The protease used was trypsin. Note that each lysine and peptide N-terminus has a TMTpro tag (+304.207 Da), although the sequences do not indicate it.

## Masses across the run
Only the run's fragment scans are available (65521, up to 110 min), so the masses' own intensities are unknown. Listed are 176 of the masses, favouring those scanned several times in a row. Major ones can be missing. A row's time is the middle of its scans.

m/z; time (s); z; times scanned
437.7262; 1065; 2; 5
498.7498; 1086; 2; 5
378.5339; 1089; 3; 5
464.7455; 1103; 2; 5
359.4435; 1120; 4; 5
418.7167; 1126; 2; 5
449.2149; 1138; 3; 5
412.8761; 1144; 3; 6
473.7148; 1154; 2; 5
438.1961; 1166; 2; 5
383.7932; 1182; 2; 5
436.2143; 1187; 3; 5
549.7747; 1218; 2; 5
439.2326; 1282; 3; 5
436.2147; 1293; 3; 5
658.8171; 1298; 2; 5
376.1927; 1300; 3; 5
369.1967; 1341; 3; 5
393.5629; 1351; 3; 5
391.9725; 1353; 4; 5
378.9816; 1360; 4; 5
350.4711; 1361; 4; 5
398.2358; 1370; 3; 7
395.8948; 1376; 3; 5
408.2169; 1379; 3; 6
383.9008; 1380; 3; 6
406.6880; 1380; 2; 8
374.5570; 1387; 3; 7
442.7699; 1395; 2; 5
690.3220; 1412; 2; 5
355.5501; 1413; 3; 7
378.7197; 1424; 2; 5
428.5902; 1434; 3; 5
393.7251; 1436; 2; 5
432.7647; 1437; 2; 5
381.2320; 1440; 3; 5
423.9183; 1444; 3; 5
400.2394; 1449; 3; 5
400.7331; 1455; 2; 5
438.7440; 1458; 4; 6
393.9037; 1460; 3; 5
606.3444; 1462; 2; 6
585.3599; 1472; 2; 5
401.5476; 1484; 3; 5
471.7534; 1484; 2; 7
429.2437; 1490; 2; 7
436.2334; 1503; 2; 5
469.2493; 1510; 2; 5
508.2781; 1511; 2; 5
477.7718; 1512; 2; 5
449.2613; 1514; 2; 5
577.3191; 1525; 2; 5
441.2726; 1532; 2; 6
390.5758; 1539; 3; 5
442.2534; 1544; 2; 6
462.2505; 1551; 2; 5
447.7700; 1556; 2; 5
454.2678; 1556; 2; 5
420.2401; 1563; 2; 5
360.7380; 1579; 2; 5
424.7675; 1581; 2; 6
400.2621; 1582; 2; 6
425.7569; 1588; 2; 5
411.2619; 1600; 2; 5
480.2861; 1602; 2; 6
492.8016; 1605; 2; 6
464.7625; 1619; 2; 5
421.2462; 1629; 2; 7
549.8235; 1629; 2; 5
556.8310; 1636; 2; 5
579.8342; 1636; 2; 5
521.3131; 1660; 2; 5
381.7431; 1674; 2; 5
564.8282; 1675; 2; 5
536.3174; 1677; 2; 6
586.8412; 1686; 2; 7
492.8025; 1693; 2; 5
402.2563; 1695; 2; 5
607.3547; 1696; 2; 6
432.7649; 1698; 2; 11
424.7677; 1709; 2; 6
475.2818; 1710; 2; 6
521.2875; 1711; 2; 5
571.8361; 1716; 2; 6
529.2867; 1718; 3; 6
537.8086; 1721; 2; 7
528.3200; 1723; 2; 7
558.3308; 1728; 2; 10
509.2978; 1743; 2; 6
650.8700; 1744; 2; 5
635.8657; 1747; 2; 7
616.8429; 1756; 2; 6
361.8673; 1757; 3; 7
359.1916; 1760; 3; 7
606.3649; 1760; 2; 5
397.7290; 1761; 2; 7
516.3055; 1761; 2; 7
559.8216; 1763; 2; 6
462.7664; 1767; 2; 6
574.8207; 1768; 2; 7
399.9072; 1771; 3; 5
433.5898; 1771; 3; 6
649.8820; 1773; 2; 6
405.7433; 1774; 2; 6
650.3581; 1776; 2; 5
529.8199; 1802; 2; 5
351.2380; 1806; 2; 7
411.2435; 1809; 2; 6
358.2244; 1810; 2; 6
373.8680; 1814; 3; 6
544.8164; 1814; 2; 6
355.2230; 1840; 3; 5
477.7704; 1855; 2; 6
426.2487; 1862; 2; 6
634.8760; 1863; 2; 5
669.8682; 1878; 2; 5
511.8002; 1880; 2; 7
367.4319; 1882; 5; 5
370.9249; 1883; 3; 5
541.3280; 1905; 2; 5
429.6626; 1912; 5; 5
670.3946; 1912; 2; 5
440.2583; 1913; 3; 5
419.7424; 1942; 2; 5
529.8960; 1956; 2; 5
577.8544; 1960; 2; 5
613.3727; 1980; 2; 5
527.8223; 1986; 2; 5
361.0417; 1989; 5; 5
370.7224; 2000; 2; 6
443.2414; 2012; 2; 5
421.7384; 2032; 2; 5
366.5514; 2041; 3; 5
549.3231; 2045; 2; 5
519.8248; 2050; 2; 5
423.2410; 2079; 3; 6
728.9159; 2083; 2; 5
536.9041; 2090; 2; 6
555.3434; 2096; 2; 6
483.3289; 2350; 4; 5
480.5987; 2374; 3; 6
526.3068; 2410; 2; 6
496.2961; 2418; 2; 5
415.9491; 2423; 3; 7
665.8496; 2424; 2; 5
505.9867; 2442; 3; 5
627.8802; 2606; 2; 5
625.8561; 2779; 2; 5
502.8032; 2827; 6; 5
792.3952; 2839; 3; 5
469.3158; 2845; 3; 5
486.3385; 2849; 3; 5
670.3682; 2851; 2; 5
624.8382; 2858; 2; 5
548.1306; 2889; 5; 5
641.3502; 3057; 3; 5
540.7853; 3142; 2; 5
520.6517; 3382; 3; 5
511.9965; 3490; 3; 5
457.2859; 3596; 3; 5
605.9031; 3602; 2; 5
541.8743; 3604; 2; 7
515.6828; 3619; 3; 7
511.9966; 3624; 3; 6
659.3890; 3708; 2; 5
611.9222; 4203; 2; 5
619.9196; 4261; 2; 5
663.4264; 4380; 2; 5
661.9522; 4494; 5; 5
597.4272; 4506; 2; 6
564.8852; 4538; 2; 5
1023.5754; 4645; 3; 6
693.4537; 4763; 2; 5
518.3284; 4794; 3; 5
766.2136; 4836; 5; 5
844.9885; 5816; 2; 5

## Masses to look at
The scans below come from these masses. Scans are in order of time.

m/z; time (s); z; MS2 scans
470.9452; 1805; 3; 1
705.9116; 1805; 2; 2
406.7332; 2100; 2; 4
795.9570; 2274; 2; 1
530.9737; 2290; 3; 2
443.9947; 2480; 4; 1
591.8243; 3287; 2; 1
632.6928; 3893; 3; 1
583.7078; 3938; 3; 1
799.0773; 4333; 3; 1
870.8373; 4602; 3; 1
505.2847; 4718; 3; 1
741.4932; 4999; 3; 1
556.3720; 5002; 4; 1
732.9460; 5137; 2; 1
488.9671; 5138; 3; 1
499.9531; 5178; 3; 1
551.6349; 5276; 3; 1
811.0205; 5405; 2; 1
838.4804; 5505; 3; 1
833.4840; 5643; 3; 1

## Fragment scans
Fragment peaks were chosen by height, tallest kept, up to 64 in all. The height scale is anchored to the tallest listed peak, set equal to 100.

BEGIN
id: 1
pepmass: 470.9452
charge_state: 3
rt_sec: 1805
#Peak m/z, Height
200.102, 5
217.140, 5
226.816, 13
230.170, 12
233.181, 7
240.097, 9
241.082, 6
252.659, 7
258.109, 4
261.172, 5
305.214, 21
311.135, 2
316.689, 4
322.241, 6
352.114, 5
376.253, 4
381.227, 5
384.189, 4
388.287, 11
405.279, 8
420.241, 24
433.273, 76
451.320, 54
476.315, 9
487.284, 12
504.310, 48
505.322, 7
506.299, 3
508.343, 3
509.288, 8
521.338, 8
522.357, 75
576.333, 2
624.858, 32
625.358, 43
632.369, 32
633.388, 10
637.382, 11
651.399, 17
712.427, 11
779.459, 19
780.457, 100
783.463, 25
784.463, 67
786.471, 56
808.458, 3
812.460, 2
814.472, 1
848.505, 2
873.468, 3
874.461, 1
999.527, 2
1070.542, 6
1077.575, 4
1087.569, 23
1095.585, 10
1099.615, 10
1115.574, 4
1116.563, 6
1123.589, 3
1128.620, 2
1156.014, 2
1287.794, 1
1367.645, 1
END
Possible identities:
1. QAQQEAK [0.99]
Peak identities: 451.320 y(1); 522.357 y(2); 651.399 y(3); 779.459 y(4); 433.273 b(1); 504.310 b(2); 632.369 b(3); 633.388 y(3)-H2O; 381.227 y(4)-H2O++; 487.284 b(2)-NH3; 405.279 a(1); 476.315 a(2); 305.214 intact tag

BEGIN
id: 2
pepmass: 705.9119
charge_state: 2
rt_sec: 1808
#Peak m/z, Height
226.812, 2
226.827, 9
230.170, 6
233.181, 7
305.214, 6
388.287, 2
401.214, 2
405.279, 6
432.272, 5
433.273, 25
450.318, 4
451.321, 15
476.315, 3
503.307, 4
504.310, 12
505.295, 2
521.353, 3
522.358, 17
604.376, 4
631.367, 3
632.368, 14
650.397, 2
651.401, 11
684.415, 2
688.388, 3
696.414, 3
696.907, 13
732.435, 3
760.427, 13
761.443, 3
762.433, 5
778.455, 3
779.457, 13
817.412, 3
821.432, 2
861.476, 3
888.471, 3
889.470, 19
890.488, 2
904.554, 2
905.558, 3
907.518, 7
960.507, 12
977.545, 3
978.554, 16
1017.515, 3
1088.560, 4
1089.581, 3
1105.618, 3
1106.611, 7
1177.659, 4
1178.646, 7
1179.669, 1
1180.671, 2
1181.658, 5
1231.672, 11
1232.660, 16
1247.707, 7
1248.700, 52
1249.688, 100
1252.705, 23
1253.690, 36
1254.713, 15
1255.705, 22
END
The same neutral mass as scan 1, at another charge and at about the same time. Recurring here: scan 1's b(1), b(2), b(3), y(1), y(2), y(3) and y(4).
Possible identities:
1. QAQQEAK [0.99]
Peak identities: 451.321 y(1); 522.358 y(2); 651.401 y(3); 779.457 y(4); 907.518 y(5); 978.554 y(6); 433.273 b(1); 504.310 b(2); 632.368 b(3); 760.427 b(4); 889.470 b(5); 960.507 b(6); 761.443 y(4)-H2O; 762.433 y(4)-NH3; 890.488 y(5)-NH3; 405.279 a(1); 476.315 a(2); 604.376 a(3); 732.435 a(4); 861.476 a(5); 696.907 p-H2O++; 305.214 intact tag

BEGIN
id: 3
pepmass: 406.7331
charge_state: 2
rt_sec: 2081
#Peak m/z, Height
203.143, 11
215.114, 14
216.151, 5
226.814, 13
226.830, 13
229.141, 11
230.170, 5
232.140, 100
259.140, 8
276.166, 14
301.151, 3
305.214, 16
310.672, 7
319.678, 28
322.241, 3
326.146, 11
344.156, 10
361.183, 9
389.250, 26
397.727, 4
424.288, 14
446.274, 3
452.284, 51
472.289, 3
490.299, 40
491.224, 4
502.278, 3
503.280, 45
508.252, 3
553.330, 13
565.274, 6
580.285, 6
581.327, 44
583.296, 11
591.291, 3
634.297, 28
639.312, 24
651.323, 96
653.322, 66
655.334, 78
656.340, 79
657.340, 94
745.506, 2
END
Possible identities: unidentified

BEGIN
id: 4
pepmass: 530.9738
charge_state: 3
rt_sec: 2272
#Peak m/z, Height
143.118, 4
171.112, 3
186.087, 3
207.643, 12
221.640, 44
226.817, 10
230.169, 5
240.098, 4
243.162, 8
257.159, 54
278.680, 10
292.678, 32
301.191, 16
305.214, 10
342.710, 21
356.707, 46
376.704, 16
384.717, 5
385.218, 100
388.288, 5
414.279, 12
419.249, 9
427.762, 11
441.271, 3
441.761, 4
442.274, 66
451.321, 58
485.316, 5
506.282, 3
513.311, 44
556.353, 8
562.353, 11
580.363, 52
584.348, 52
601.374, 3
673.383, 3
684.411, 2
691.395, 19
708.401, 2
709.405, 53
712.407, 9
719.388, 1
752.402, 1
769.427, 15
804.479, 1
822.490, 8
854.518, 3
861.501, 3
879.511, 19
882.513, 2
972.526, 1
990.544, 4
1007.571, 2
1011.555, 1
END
Possible identities:
1. HAAQGLEEK [0.99]
Peak identities: 451.321 y(1); 580.363 y(2); 709.405 y(3); 822.490 y(4); 879.511 y(5); 1007.571 y(6); 442.274 b(1); 221.640 b(1)++; 513.311 b(2); 257.159 b(2)++; 584.348 b(3); 292.678 b(3)++; 712.407 b(4); 356.707 b(4)++; 769.427 b(5); 385.218 b(5)++; 882.513 b(6); 441.761 b(6)++; 1011.555 b(7); 506.282 b(7)++; 562.353 y(2)-H2O; 691.395 y(3)-H2O; 804.479 y(4)-H2O; 861.501 y(5)-H2O; 990.544 y(6)-NH3; 752.402 b(5)-NH3; 376.704 b(5)-NH3++; 414.279 a(1); 485.316 a(2); 556.353 a(3); 684.411 a(4); 854.518 a(6); 143.118 int(GL-CO); 171.112 int(GL); 186.087 int(QG); 305.214 intact tag

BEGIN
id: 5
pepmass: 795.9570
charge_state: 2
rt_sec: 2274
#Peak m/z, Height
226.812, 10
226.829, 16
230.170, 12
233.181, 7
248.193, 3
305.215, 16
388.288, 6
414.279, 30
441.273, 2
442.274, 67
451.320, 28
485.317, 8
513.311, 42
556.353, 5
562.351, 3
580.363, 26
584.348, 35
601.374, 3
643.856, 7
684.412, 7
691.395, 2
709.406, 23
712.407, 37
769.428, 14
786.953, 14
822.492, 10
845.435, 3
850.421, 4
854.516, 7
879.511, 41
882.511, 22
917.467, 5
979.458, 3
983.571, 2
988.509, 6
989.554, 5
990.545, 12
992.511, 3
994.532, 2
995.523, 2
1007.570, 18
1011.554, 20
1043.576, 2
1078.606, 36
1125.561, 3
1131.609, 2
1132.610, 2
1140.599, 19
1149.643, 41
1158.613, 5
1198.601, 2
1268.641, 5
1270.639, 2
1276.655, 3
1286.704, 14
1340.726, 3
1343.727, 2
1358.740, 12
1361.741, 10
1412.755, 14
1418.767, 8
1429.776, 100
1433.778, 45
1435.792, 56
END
The same neutral mass as scan 4, at another charge and at about the same time. Recurring here: that scan's b(6), b(7), y(1), y(2), y(3), y(4), y(5) and y(6).
Possible identities:
1. HAAQGLEEK [0.99]
Peak identities: 451.320 y(1); 580.363 y(2); 709.406 y(3); 822.492 y(4); 879.511 y(5); 1007.570 y(6); 1078.606 y(7); 1149.643 y(8); 442.274 b(1); 513.311 b(2); 584.348 b(3); 712.407 b(4); 769.428 b(5); 882.511 b(6); 1011.554 b(7); 1140.599 b(8); 562.351 y(2)-H2O; 691.395 y(3)-H2O; 989.554 y(6)-H2O; 990.545 y(6)-NH3; 1132.610 y(8)-NH3; 994.532 b(7)-NH3; 414.279 a(1); 485.317 a(2); 556.353 a(3); 684.412 a(4); 854.516 a(6); 786.953 p-H2O++; 305.215 intact tag

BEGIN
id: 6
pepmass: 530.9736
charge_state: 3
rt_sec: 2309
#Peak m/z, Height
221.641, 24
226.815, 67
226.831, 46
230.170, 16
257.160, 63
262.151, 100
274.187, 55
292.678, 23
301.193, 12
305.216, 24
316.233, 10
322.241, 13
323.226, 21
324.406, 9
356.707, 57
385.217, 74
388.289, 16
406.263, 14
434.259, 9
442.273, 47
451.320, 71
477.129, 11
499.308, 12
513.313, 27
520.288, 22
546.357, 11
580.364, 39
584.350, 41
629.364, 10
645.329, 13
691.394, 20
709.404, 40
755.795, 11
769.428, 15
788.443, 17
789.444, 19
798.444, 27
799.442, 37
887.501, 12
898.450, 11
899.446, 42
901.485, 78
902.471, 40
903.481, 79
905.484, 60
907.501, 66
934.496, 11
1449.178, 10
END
Same neutral mass as scan 5, in a different charge state. The peaks in common include scan 5's b(1), b(2), b(3), b(5), y(1), y(2) and y(3).
Possible identities:
1. HAAQGLEEK [0.99]
Peak identities: 451.320 y(1); 580.364 y(2); 709.404 y(3); 442.273 b(1); 221.641 b(1)++; 513.313 b(2); 257.160 b(2)++; 584.350 b(3); 292.678 b(3)++; 356.707 b(4)++; 769.428 b(5); 385.217 b(5)++; 691.394 y(3)-H2O; 305.216 intact tag

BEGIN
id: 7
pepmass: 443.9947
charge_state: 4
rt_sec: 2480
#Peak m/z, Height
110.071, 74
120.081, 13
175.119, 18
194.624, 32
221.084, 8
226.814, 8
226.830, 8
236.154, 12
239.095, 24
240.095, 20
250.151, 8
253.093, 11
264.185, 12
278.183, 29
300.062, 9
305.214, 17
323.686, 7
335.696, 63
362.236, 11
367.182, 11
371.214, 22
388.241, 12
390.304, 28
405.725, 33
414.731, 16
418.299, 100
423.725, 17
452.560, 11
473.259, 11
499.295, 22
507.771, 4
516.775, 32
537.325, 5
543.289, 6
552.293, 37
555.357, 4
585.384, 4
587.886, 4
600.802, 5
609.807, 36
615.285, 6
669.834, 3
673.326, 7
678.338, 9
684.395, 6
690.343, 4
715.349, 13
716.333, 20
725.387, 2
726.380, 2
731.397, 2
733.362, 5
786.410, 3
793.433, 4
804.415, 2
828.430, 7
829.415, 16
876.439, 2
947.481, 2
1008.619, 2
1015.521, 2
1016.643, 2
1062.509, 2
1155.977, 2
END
Possible identities:
1. IHDASVITEDGRR [0.99]
Peak identities: 175.119 y(1); 388.241 y(3); 194.624 y(3)++; 733.362 y(6); 367.182 y(6)++; 423.725 y(7)++; 473.259 y(8)++; 516.775 y(9)++; 552.293 y(10)++; 609.807 y(11)++; 678.338 y(12)++; 452.560 y(12)+++; 418.299 b(1); 555.357 b(2); 278.183 b(2)++; 335.696 b(3)++; 371.214 b(4)++; 414.731 b(5)++; 615.285 y(5)-NH3; 715.349 y(6)-H2O; 716.333 y(6)-NH3; 828.430 y(7)-H2O; 829.415 y(7)-NH3; 1015.521 y(9)-NH3; 507.771 y(9)-H2O++; 543.289 y(10)-H2O++; 600.802 y(11)-H2O++; 405.725 b(5)-H2O++; 390.304 a(1); 253.093 int(HD); 110.071 imm H; 305.214 intact tag

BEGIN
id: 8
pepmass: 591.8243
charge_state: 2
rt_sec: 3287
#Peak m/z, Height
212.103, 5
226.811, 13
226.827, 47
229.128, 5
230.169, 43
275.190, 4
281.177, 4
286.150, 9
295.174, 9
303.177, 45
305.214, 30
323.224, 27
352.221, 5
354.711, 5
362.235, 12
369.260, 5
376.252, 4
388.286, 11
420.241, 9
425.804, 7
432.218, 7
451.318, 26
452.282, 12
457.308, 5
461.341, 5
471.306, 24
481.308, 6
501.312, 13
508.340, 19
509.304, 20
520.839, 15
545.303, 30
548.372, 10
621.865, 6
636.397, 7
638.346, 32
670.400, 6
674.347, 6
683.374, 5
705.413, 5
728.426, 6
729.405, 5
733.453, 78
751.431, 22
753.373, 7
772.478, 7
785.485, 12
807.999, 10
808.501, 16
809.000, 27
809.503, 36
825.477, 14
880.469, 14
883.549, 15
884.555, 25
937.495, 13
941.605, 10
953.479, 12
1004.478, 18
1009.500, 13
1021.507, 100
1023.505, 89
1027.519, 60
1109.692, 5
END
Possible identities:
1. GFELEGAR [0.90]
Peak identities: 303.177 y(3); 432.218 y(4); 545.303 y(5); 674.347 y(6); 362.235 b(1); 509.304 b(2); 638.346 b(3); 751.431 b(4); 880.469 b(5); 937.495 b(6); 229.128 y(2)-NH3; 286.150 y(3)-NH3; 481.308 a(2); 305.214 intact tag

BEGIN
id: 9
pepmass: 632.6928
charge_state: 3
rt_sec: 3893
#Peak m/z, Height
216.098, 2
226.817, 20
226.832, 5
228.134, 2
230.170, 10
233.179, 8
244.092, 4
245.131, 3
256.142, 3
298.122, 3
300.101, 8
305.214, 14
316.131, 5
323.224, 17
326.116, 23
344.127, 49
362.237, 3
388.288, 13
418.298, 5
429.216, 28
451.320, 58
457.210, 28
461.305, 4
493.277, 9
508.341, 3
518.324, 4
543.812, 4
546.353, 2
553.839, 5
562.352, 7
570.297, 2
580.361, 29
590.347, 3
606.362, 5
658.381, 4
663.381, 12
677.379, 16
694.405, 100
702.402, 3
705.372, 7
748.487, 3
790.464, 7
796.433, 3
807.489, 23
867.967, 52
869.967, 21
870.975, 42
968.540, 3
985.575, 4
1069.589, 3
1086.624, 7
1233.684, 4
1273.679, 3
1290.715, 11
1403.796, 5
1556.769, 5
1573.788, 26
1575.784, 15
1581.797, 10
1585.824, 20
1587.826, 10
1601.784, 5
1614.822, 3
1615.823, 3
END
Possible identities:
1. GMLGFTGTYKGR [0.90]
Peak identities: 985.575 y(6); 1086.624 y(7); 543.812 y(7)++; 1233.684 y(8); 1290.715 y(9); 1403.796 y(10); 702.402 y(10)++; 362.237 b(1); 493.277 b(2); 606.362 b(3); 663.381 b(4); 968.540 y(6)-NH3; 1069.589 y(7)-NH3; 1273.679 y(9)-NH3; 305.214 intact tag

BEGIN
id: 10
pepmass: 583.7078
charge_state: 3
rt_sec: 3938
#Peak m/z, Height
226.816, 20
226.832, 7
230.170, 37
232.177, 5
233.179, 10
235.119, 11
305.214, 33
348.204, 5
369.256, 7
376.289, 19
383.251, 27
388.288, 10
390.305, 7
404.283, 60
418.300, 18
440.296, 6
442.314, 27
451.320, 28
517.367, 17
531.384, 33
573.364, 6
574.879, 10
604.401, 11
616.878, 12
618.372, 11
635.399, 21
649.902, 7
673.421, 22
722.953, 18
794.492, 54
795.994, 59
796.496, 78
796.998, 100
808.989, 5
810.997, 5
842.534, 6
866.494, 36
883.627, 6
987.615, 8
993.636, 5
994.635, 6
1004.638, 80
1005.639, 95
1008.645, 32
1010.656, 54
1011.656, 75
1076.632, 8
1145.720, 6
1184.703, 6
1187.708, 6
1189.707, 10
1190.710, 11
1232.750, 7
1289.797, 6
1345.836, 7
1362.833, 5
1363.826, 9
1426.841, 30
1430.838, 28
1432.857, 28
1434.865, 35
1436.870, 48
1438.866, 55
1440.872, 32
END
Possible identities:
1. VLSFDKK [0.98]
Peak identities: 451.320 y(1); 883.627 y(2); 442.314 y(2)++; 1145.720 y(4); 573.364 y(4)++; 1232.750 y(5); 616.878 y(5)++; 1345.836 y(6); 673.421 y(6)++; 404.283 b(1); 517.367 b(2); 604.401 b(3); 866.494 b(5); 649.902 b(6)++; 376.289 a(1); 305.214 intact tag

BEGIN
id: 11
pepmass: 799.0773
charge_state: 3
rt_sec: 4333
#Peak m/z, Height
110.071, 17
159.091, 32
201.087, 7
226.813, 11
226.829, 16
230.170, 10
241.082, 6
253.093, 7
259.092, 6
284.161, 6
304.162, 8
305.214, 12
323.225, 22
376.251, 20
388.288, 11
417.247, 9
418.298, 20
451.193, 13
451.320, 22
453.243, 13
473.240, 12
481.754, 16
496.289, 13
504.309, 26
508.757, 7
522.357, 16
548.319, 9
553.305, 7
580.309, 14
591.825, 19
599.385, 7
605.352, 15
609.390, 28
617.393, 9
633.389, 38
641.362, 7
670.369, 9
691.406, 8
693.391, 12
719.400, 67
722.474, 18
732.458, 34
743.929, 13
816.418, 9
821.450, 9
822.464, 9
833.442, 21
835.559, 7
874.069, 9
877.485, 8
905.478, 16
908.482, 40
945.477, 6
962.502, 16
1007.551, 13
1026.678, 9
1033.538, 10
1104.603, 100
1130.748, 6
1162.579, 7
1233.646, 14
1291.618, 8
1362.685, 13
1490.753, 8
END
Possible identities:
1. AQTNWGAEEPVSQLYIER [0.99]
Peak identities: 304.162 y(2); 417.247 y(3); 580.309 y(4); 693.391 y(5); 821.450 y(6); 908.482 y(7); 1007.551 y(8); 1104.603 y(9); 1233.646 y(10); 1362.685 y(11); 1490.753 y(13); 376.251 b(1); 504.309 b(2); 605.352 b(3); 719.400 b(4); 905.478 b(5); 962.502 b(6); 1033.538 b(7); 1162.579 b(8); 1291.618 b(9); 945.477 b(6)-NH3; 691.406 a(4); 877.485 a(5); 201.087 int(AE); 241.082 int(EE-H2O); 259.092 int(EE); 284.161 int(PVS); 159.091 imm W; 305.214 intact tag

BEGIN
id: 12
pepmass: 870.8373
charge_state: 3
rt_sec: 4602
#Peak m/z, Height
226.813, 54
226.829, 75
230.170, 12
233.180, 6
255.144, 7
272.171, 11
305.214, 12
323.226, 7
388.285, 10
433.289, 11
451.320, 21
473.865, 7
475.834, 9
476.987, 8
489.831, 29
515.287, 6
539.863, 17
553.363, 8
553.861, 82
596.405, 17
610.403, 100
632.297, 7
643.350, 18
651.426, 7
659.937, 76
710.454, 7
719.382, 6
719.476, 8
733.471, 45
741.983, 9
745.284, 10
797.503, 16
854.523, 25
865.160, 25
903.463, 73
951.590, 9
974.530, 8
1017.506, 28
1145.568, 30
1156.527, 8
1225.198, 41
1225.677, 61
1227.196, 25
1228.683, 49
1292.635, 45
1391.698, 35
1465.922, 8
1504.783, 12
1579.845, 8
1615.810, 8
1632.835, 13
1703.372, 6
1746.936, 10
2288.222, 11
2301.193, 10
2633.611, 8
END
Possible identities:
1. QKIQIVFQNPYGSLNPR [0.99]
Peak identities: 272.171 y(2); 643.350 y(6); 903.463 y(8); 1017.506 y(9); 1145.568 y(10); 1292.635 y(11); 1391.698 y(12); 1504.783 y(13); 1632.835 y(14); 433.289 b(2)++; 489.831 b(3)++; 553.861 b(4)++; 610.403 b(5)++; 659.937 b(6)++; 1465.922 b(7); 733.471 b(7)++; 797.503 b(8)++; 854.523 b(9)++; 255.144 y(2)-NH3; 1615.810 y(14)-NH3; 651.426 b(6)-NH3++; 865.160 p-NH3+++; 305.214 intact tag

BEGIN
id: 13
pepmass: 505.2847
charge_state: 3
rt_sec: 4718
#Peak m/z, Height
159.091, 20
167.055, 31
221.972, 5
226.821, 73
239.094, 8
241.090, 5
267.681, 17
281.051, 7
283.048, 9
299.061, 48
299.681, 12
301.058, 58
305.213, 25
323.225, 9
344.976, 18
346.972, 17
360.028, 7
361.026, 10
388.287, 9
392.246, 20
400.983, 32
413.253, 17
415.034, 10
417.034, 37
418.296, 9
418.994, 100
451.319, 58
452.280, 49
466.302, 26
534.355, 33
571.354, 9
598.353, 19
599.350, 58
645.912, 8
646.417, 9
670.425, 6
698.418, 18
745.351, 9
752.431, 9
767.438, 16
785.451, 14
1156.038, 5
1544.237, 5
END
Possible identities:
1. FFVSMM[+15.9949]K [0.99]
Peak identities: 451.319 y(1); 598.353 y(2); 299.681 y(2)++; 452.280 b(1); 599.350 b(2); 698.418 b(3); 785.451 b(4); 534.355 y(2)-CH4SO; 267.681 y(2)-CH4SO++; 752.431 y(4)-CH4SO; 767.438 b(4)-H2O; 571.354 a(2); 670.425 a(3); 305.213 intact tag

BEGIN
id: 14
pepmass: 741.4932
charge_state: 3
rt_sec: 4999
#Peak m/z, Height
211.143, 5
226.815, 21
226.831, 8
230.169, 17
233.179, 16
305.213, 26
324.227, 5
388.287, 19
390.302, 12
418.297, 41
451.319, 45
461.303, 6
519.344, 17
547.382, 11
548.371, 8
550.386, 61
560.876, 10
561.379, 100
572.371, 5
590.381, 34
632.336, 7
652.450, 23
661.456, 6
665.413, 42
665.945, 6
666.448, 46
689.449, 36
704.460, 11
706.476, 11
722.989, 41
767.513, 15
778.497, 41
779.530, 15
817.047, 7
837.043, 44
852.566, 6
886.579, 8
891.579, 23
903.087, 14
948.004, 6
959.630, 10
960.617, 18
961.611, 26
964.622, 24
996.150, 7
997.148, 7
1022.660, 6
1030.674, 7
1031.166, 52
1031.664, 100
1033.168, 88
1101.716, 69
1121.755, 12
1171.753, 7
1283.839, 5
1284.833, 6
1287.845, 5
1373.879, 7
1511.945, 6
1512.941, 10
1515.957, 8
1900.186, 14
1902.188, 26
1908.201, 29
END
Possible identities:
1. LTAVKPIIIDVK [0.99]
Peak identities: 451.319 y(1); 550.386 y(2); 665.413 y(3); 778.497 y(4); 891.579 y(5); 1101.716 y(7); 767.513 y(8)++; 817.047 y(9)++; 852.566 y(10)++; 903.087 y(11)++; 418.297 b(1); 519.344 b(2); 590.381 b(3); 689.449 b(4); 1121.755 b(5); 561.379 b(5)++; 666.448 b(7)++; 722.989 b(8)++; 779.530 b(9)++; 837.043 b(10)++; 886.579 b(11)++; 572.371 b(3)-H2O; 390.302 a(1); 661.456 a(4); 211.143 int(PI); 324.227 int(PII); 704.460 int(TAVK); 305.213 intact tag

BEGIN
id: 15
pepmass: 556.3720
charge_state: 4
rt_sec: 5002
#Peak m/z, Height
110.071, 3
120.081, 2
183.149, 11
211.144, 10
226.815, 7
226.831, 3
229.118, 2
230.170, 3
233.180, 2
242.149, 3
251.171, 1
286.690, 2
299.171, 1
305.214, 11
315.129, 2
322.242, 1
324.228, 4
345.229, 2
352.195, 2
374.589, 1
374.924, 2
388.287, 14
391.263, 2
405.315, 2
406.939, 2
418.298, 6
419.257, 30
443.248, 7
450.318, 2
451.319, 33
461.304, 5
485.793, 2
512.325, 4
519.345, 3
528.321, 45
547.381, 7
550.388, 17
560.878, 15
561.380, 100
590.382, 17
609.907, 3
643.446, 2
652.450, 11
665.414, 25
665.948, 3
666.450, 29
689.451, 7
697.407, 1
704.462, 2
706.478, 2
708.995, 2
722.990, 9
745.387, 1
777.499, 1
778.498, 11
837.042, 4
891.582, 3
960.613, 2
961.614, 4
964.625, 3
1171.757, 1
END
Same neutral mass as scan 14, at another charge and at about the same time. Recurring here: that scan's b(7)++, b(8)++, b(10)++, y(1), y(2), y(3), y(4) and y(5).
Possible identities:
1. LTAVKPIIIDVK [0.99]
Peak identities: 451.319 y(1); 550.388 y(2); 665.414 y(3); 778.498 y(4); 891.582 y(5); 418.298 b(1); 519.345 b(2); 590.382 b(3); 689.451 b(4); 561.380 b(5)++; 609.907 b(6)++; 666.450 b(7)++; 722.990 b(8)++; 837.042 b(10)++; 183.149 int(PI-CO); 211.144 int(PI); 229.118 int(ID); 324.228 int(PII); 643.446 int(KPI); 704.462 int(TAVK); 305.214 intact tag

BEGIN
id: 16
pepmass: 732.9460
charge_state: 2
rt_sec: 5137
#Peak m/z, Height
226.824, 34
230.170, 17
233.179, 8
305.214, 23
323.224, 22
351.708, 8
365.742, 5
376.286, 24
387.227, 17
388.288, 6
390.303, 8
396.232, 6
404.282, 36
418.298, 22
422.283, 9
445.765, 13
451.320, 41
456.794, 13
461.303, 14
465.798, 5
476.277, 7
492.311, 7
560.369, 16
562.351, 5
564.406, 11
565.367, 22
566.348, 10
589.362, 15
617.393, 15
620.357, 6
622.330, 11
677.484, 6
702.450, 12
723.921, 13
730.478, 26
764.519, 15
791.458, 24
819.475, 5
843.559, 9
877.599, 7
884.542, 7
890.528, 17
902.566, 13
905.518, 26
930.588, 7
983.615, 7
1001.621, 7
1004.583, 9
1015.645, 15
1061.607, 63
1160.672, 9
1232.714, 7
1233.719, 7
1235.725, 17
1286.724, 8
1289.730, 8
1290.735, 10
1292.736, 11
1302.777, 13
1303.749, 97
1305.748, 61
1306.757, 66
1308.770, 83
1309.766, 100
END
Possible identities:
1. VGVGLISAFAAR [0.99]
Peak identities: 622.330 y(6); 905.518 y(9); 1004.583 y(10); 1061.607 y(11); 404.282 b(1); 461.303 b(2); 560.369 b(3); 617.393 b(4); 730.478 b(5); 843.559 b(6); 930.588 b(7); 1001.621 b(8); 983.615 b(8)-H2O; 376.286 a(1); 305.214 intact tag
Probable second peptide in the scan: GNILSLIK, 2+, precursor 733.48. Ions: 451.320 y(1); 476.277 b(2); 564.406 y(2); 589.362 b(3); 677.484 y(3); 702.450 b(4); 764.519 y(4); 877.599 y(5); 902.566 b(6); 1015.645 b(7)

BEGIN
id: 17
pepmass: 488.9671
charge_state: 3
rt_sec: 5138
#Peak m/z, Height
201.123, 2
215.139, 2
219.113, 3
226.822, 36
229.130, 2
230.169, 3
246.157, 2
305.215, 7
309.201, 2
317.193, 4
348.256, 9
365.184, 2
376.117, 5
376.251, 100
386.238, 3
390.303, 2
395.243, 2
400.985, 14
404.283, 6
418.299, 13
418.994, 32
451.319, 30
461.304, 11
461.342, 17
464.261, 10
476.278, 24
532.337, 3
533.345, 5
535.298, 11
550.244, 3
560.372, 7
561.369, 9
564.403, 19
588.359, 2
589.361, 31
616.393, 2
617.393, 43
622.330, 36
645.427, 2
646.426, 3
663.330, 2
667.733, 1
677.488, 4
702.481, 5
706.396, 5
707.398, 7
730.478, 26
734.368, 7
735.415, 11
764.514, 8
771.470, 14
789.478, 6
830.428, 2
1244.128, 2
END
Same neutral mass as scan 16, in a different charge state and at about the same time. Recurring here: scan 16's b(1), b(2), b(3), b(4), b(5) and y(6).
Possible identities:
1. VGVGLISAFAAR [0.99]
Peak identities: 246.157 y(2); 317.193 y(3); 464.261 y(4); 535.298 y(5); 622.330 y(6); 735.415 y(7); 404.283 b(1); 461.304 b(2); 560.372 b(3); 617.393 b(4); 730.478 b(5); 229.130 y(2)-NH3; 702.481 a(5); 305.215 intact tag
Probable second peptide in the scan: GNILSLIK, 3+, precursor 489.32. Ions: 451.319 y(1); 476.278 b(2); 564.403 y(2); 589.361 b(3); 677.488 y(3); 764.514 y(4); 789.478 b(5)

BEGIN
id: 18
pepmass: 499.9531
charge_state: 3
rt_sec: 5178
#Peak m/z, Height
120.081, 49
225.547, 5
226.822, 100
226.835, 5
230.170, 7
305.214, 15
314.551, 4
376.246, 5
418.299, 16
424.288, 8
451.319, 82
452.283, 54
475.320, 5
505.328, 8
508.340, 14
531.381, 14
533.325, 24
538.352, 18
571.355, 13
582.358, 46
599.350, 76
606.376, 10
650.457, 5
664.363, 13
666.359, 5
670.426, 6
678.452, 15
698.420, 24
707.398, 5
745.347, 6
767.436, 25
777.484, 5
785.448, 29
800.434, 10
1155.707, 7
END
Compared with scan 13, this peptide measures about 15.99 Da lighter. Shared peaks include that scan's b(1), b(2), b(3), b(4) and y(1). Shifted by that mass: scan 13's y(2) to 582.358.
Possible identities:
1. FFVSMMK [0.99]
Peak identities: 451.319 y(1); 582.358 y(2); 800.434 y(4); 452.283 b(1); 599.350 b(2); 698.420 b(3); 785.448 b(4); 767.436 b(4)-H2O; 424.288 a(1); 571.355 a(2); 670.426 a(3); 120.081 imm F; 305.214 intact tag

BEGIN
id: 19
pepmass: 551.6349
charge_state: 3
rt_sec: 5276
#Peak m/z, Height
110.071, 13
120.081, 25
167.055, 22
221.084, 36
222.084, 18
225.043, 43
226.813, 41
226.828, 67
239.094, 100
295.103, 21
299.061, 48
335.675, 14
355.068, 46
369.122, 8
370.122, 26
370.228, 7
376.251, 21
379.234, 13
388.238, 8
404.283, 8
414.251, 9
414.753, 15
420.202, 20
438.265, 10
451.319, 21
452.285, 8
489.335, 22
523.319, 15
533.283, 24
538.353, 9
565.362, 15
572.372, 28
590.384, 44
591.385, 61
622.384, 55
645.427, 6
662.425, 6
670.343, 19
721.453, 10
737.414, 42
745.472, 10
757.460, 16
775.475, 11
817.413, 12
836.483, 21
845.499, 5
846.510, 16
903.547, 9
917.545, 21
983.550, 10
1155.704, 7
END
Possible identities:
1. AFVDVFHLMGGR [0.99]
Peak identities: 420.202 y(4); 533.283 y(5); 670.343 y(6); 335.675 y(6)++; 817.413 y(7); 376.251 b(1); 523.319 b(2); 622.384 b(3); 737.414 b(4); 836.483 b(5); 983.550 b(6); 110.071 imm H; 120.081 imm F

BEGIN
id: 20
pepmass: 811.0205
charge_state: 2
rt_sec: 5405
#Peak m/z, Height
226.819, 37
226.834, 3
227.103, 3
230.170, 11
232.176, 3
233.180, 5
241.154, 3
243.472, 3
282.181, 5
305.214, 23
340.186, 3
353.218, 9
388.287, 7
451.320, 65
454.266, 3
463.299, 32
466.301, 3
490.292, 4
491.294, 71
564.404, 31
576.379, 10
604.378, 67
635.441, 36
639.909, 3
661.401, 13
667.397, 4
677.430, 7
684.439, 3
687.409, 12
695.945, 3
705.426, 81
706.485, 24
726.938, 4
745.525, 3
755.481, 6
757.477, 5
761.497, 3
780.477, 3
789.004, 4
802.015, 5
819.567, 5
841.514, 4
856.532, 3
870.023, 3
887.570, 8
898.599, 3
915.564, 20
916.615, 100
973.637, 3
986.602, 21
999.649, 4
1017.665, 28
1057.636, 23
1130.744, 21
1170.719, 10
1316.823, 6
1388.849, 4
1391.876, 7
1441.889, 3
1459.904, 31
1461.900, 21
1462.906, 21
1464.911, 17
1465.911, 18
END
Possible identities:
1. WLTPLAALK [0.99]
Peak identities: 451.320 y(1); 564.404 y(2); 635.441 y(3); 706.485 y(4); 819.567 y(5); 916.615 y(6); 1017.665 y(7); 1130.744 y(8); 491.294 b(1); 604.378 b(2); 705.426 b(3); 915.564 b(5); 986.602 b(6); 1057.636 b(7); 1170.719 b(8); 999.649 y(7)-H2O; 687.409 b(3)-H2O; 463.299 a(1); 576.379 a(2); 677.430 a(3); 887.570 a(5); 802.015 p-H2O++; 282.181 int(PLA); 353.218 int(PLAA); 466.301 int(PLAAL); 305.214 intact tag

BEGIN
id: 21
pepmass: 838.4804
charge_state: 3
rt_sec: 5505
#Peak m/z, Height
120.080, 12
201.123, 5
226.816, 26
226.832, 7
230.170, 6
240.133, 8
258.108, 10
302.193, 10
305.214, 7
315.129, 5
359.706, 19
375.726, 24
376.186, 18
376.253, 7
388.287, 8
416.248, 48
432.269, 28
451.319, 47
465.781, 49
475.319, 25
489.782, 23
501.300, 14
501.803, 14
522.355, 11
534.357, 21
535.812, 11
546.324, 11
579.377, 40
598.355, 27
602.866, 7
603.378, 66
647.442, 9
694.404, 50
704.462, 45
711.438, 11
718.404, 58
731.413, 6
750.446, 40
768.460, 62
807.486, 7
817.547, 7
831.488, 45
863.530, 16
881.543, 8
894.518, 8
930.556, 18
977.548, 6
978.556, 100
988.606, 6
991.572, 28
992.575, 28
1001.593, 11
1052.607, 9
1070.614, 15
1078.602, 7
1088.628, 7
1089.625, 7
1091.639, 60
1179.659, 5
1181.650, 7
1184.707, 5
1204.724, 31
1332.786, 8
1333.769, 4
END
Possible identities:
1. GLQFLDLIQEGNIGLM[+15.9949]K [0.99]
Peak identities: 451.319 y(1); 598.355 y(2); 711.438 y(3); 768.460 y(4); 881.543 y(5); 1052.607 y(7); 1181.650 y(8); 475.319 b(2); 603.378 b(3); 750.446 b(4); 863.530 b(5); 978.556 b(6); 1091.639 b(7); 1204.724 b(8); 1332.786 b(9); 534.357 y(2)-CH4SO; 647.442 y(3)-CH4SO; 704.462 y(4)-CH4SO; 817.547 y(5)-CH4SO; 489.782 y(6)-NH3++; 988.606 y(7)-CH4SO; 258.108 int(QE); 315.129 int(QEG); 376.186 int(FLD); 120.080 imm F; 305.214 intact tag

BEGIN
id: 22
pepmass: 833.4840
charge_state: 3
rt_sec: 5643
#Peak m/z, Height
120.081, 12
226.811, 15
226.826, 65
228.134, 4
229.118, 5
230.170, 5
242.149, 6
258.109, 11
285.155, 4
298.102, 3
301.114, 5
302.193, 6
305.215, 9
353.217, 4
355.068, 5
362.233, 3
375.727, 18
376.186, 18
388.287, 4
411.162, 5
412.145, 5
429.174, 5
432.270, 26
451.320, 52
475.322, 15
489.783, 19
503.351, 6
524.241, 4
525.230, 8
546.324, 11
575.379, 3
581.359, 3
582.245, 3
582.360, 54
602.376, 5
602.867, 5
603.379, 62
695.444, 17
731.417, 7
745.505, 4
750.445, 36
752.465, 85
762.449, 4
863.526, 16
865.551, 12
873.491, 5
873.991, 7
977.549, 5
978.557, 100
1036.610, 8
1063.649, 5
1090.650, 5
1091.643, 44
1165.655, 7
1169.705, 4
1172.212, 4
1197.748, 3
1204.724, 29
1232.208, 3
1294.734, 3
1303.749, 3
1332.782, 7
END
Possible identities:
1. GLQFLDLIQEGNIGLMK selected as M+1 [0.99]
Peak identities: 451.320 y(1); 582.360 y(2); 695.444 y(3); 752.465 y(4); 865.551 y(5); 1036.610 y(7); 1165.655 y(8); 362.233 b(1); 475.322 b(2); 603.379 b(3); 750.445 b(4); 863.526 b(5); 978.557 b(6); 1091.643 b(7); 1204.724 b(8); 1332.782 b(9); 575.379 a(3); 1063.649 a(7); 228.134 int(NI); 229.118 int(LD); 242.149 int(LQ); 258.109 int(QE); 285.155 int(GNI); 301.114 int(EGN); 376.186 int(FLD); 429.174 int(QEGN); 120.081 imm F; 305.215 intact tag

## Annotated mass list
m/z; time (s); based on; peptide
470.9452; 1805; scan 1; QAQQEAK
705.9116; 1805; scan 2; QAQQEAK
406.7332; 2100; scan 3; unlabelled
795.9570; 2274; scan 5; HAAQGLEEK
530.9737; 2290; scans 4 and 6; HAAQGLEEK
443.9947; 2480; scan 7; IHDASVITEDGRR
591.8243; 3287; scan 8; GFELEGAR
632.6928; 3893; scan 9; GMLGFTGTYKGR
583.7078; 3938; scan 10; VLSFDKK
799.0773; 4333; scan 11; AQTNWGAEEPVSQLYIER
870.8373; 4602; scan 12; QKIQIVFQNPYGSLNPR
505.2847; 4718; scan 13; FFVSMM[+15.9949]K
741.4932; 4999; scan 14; LTAVKPIIIDVK
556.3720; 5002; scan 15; LTAVKPIIIDVK
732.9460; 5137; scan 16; VGVGLISAFAAR
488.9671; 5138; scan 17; VGVGLISAFAAR
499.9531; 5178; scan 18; FFVSMMK
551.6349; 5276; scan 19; AFVDVFHLMGGR
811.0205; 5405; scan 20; WLTPLAALK
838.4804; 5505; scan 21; GLQFLDLIQEGNIGLM[+15.9949]K
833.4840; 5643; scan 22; GLQFLDLIQEGNIGLMK selected as M+1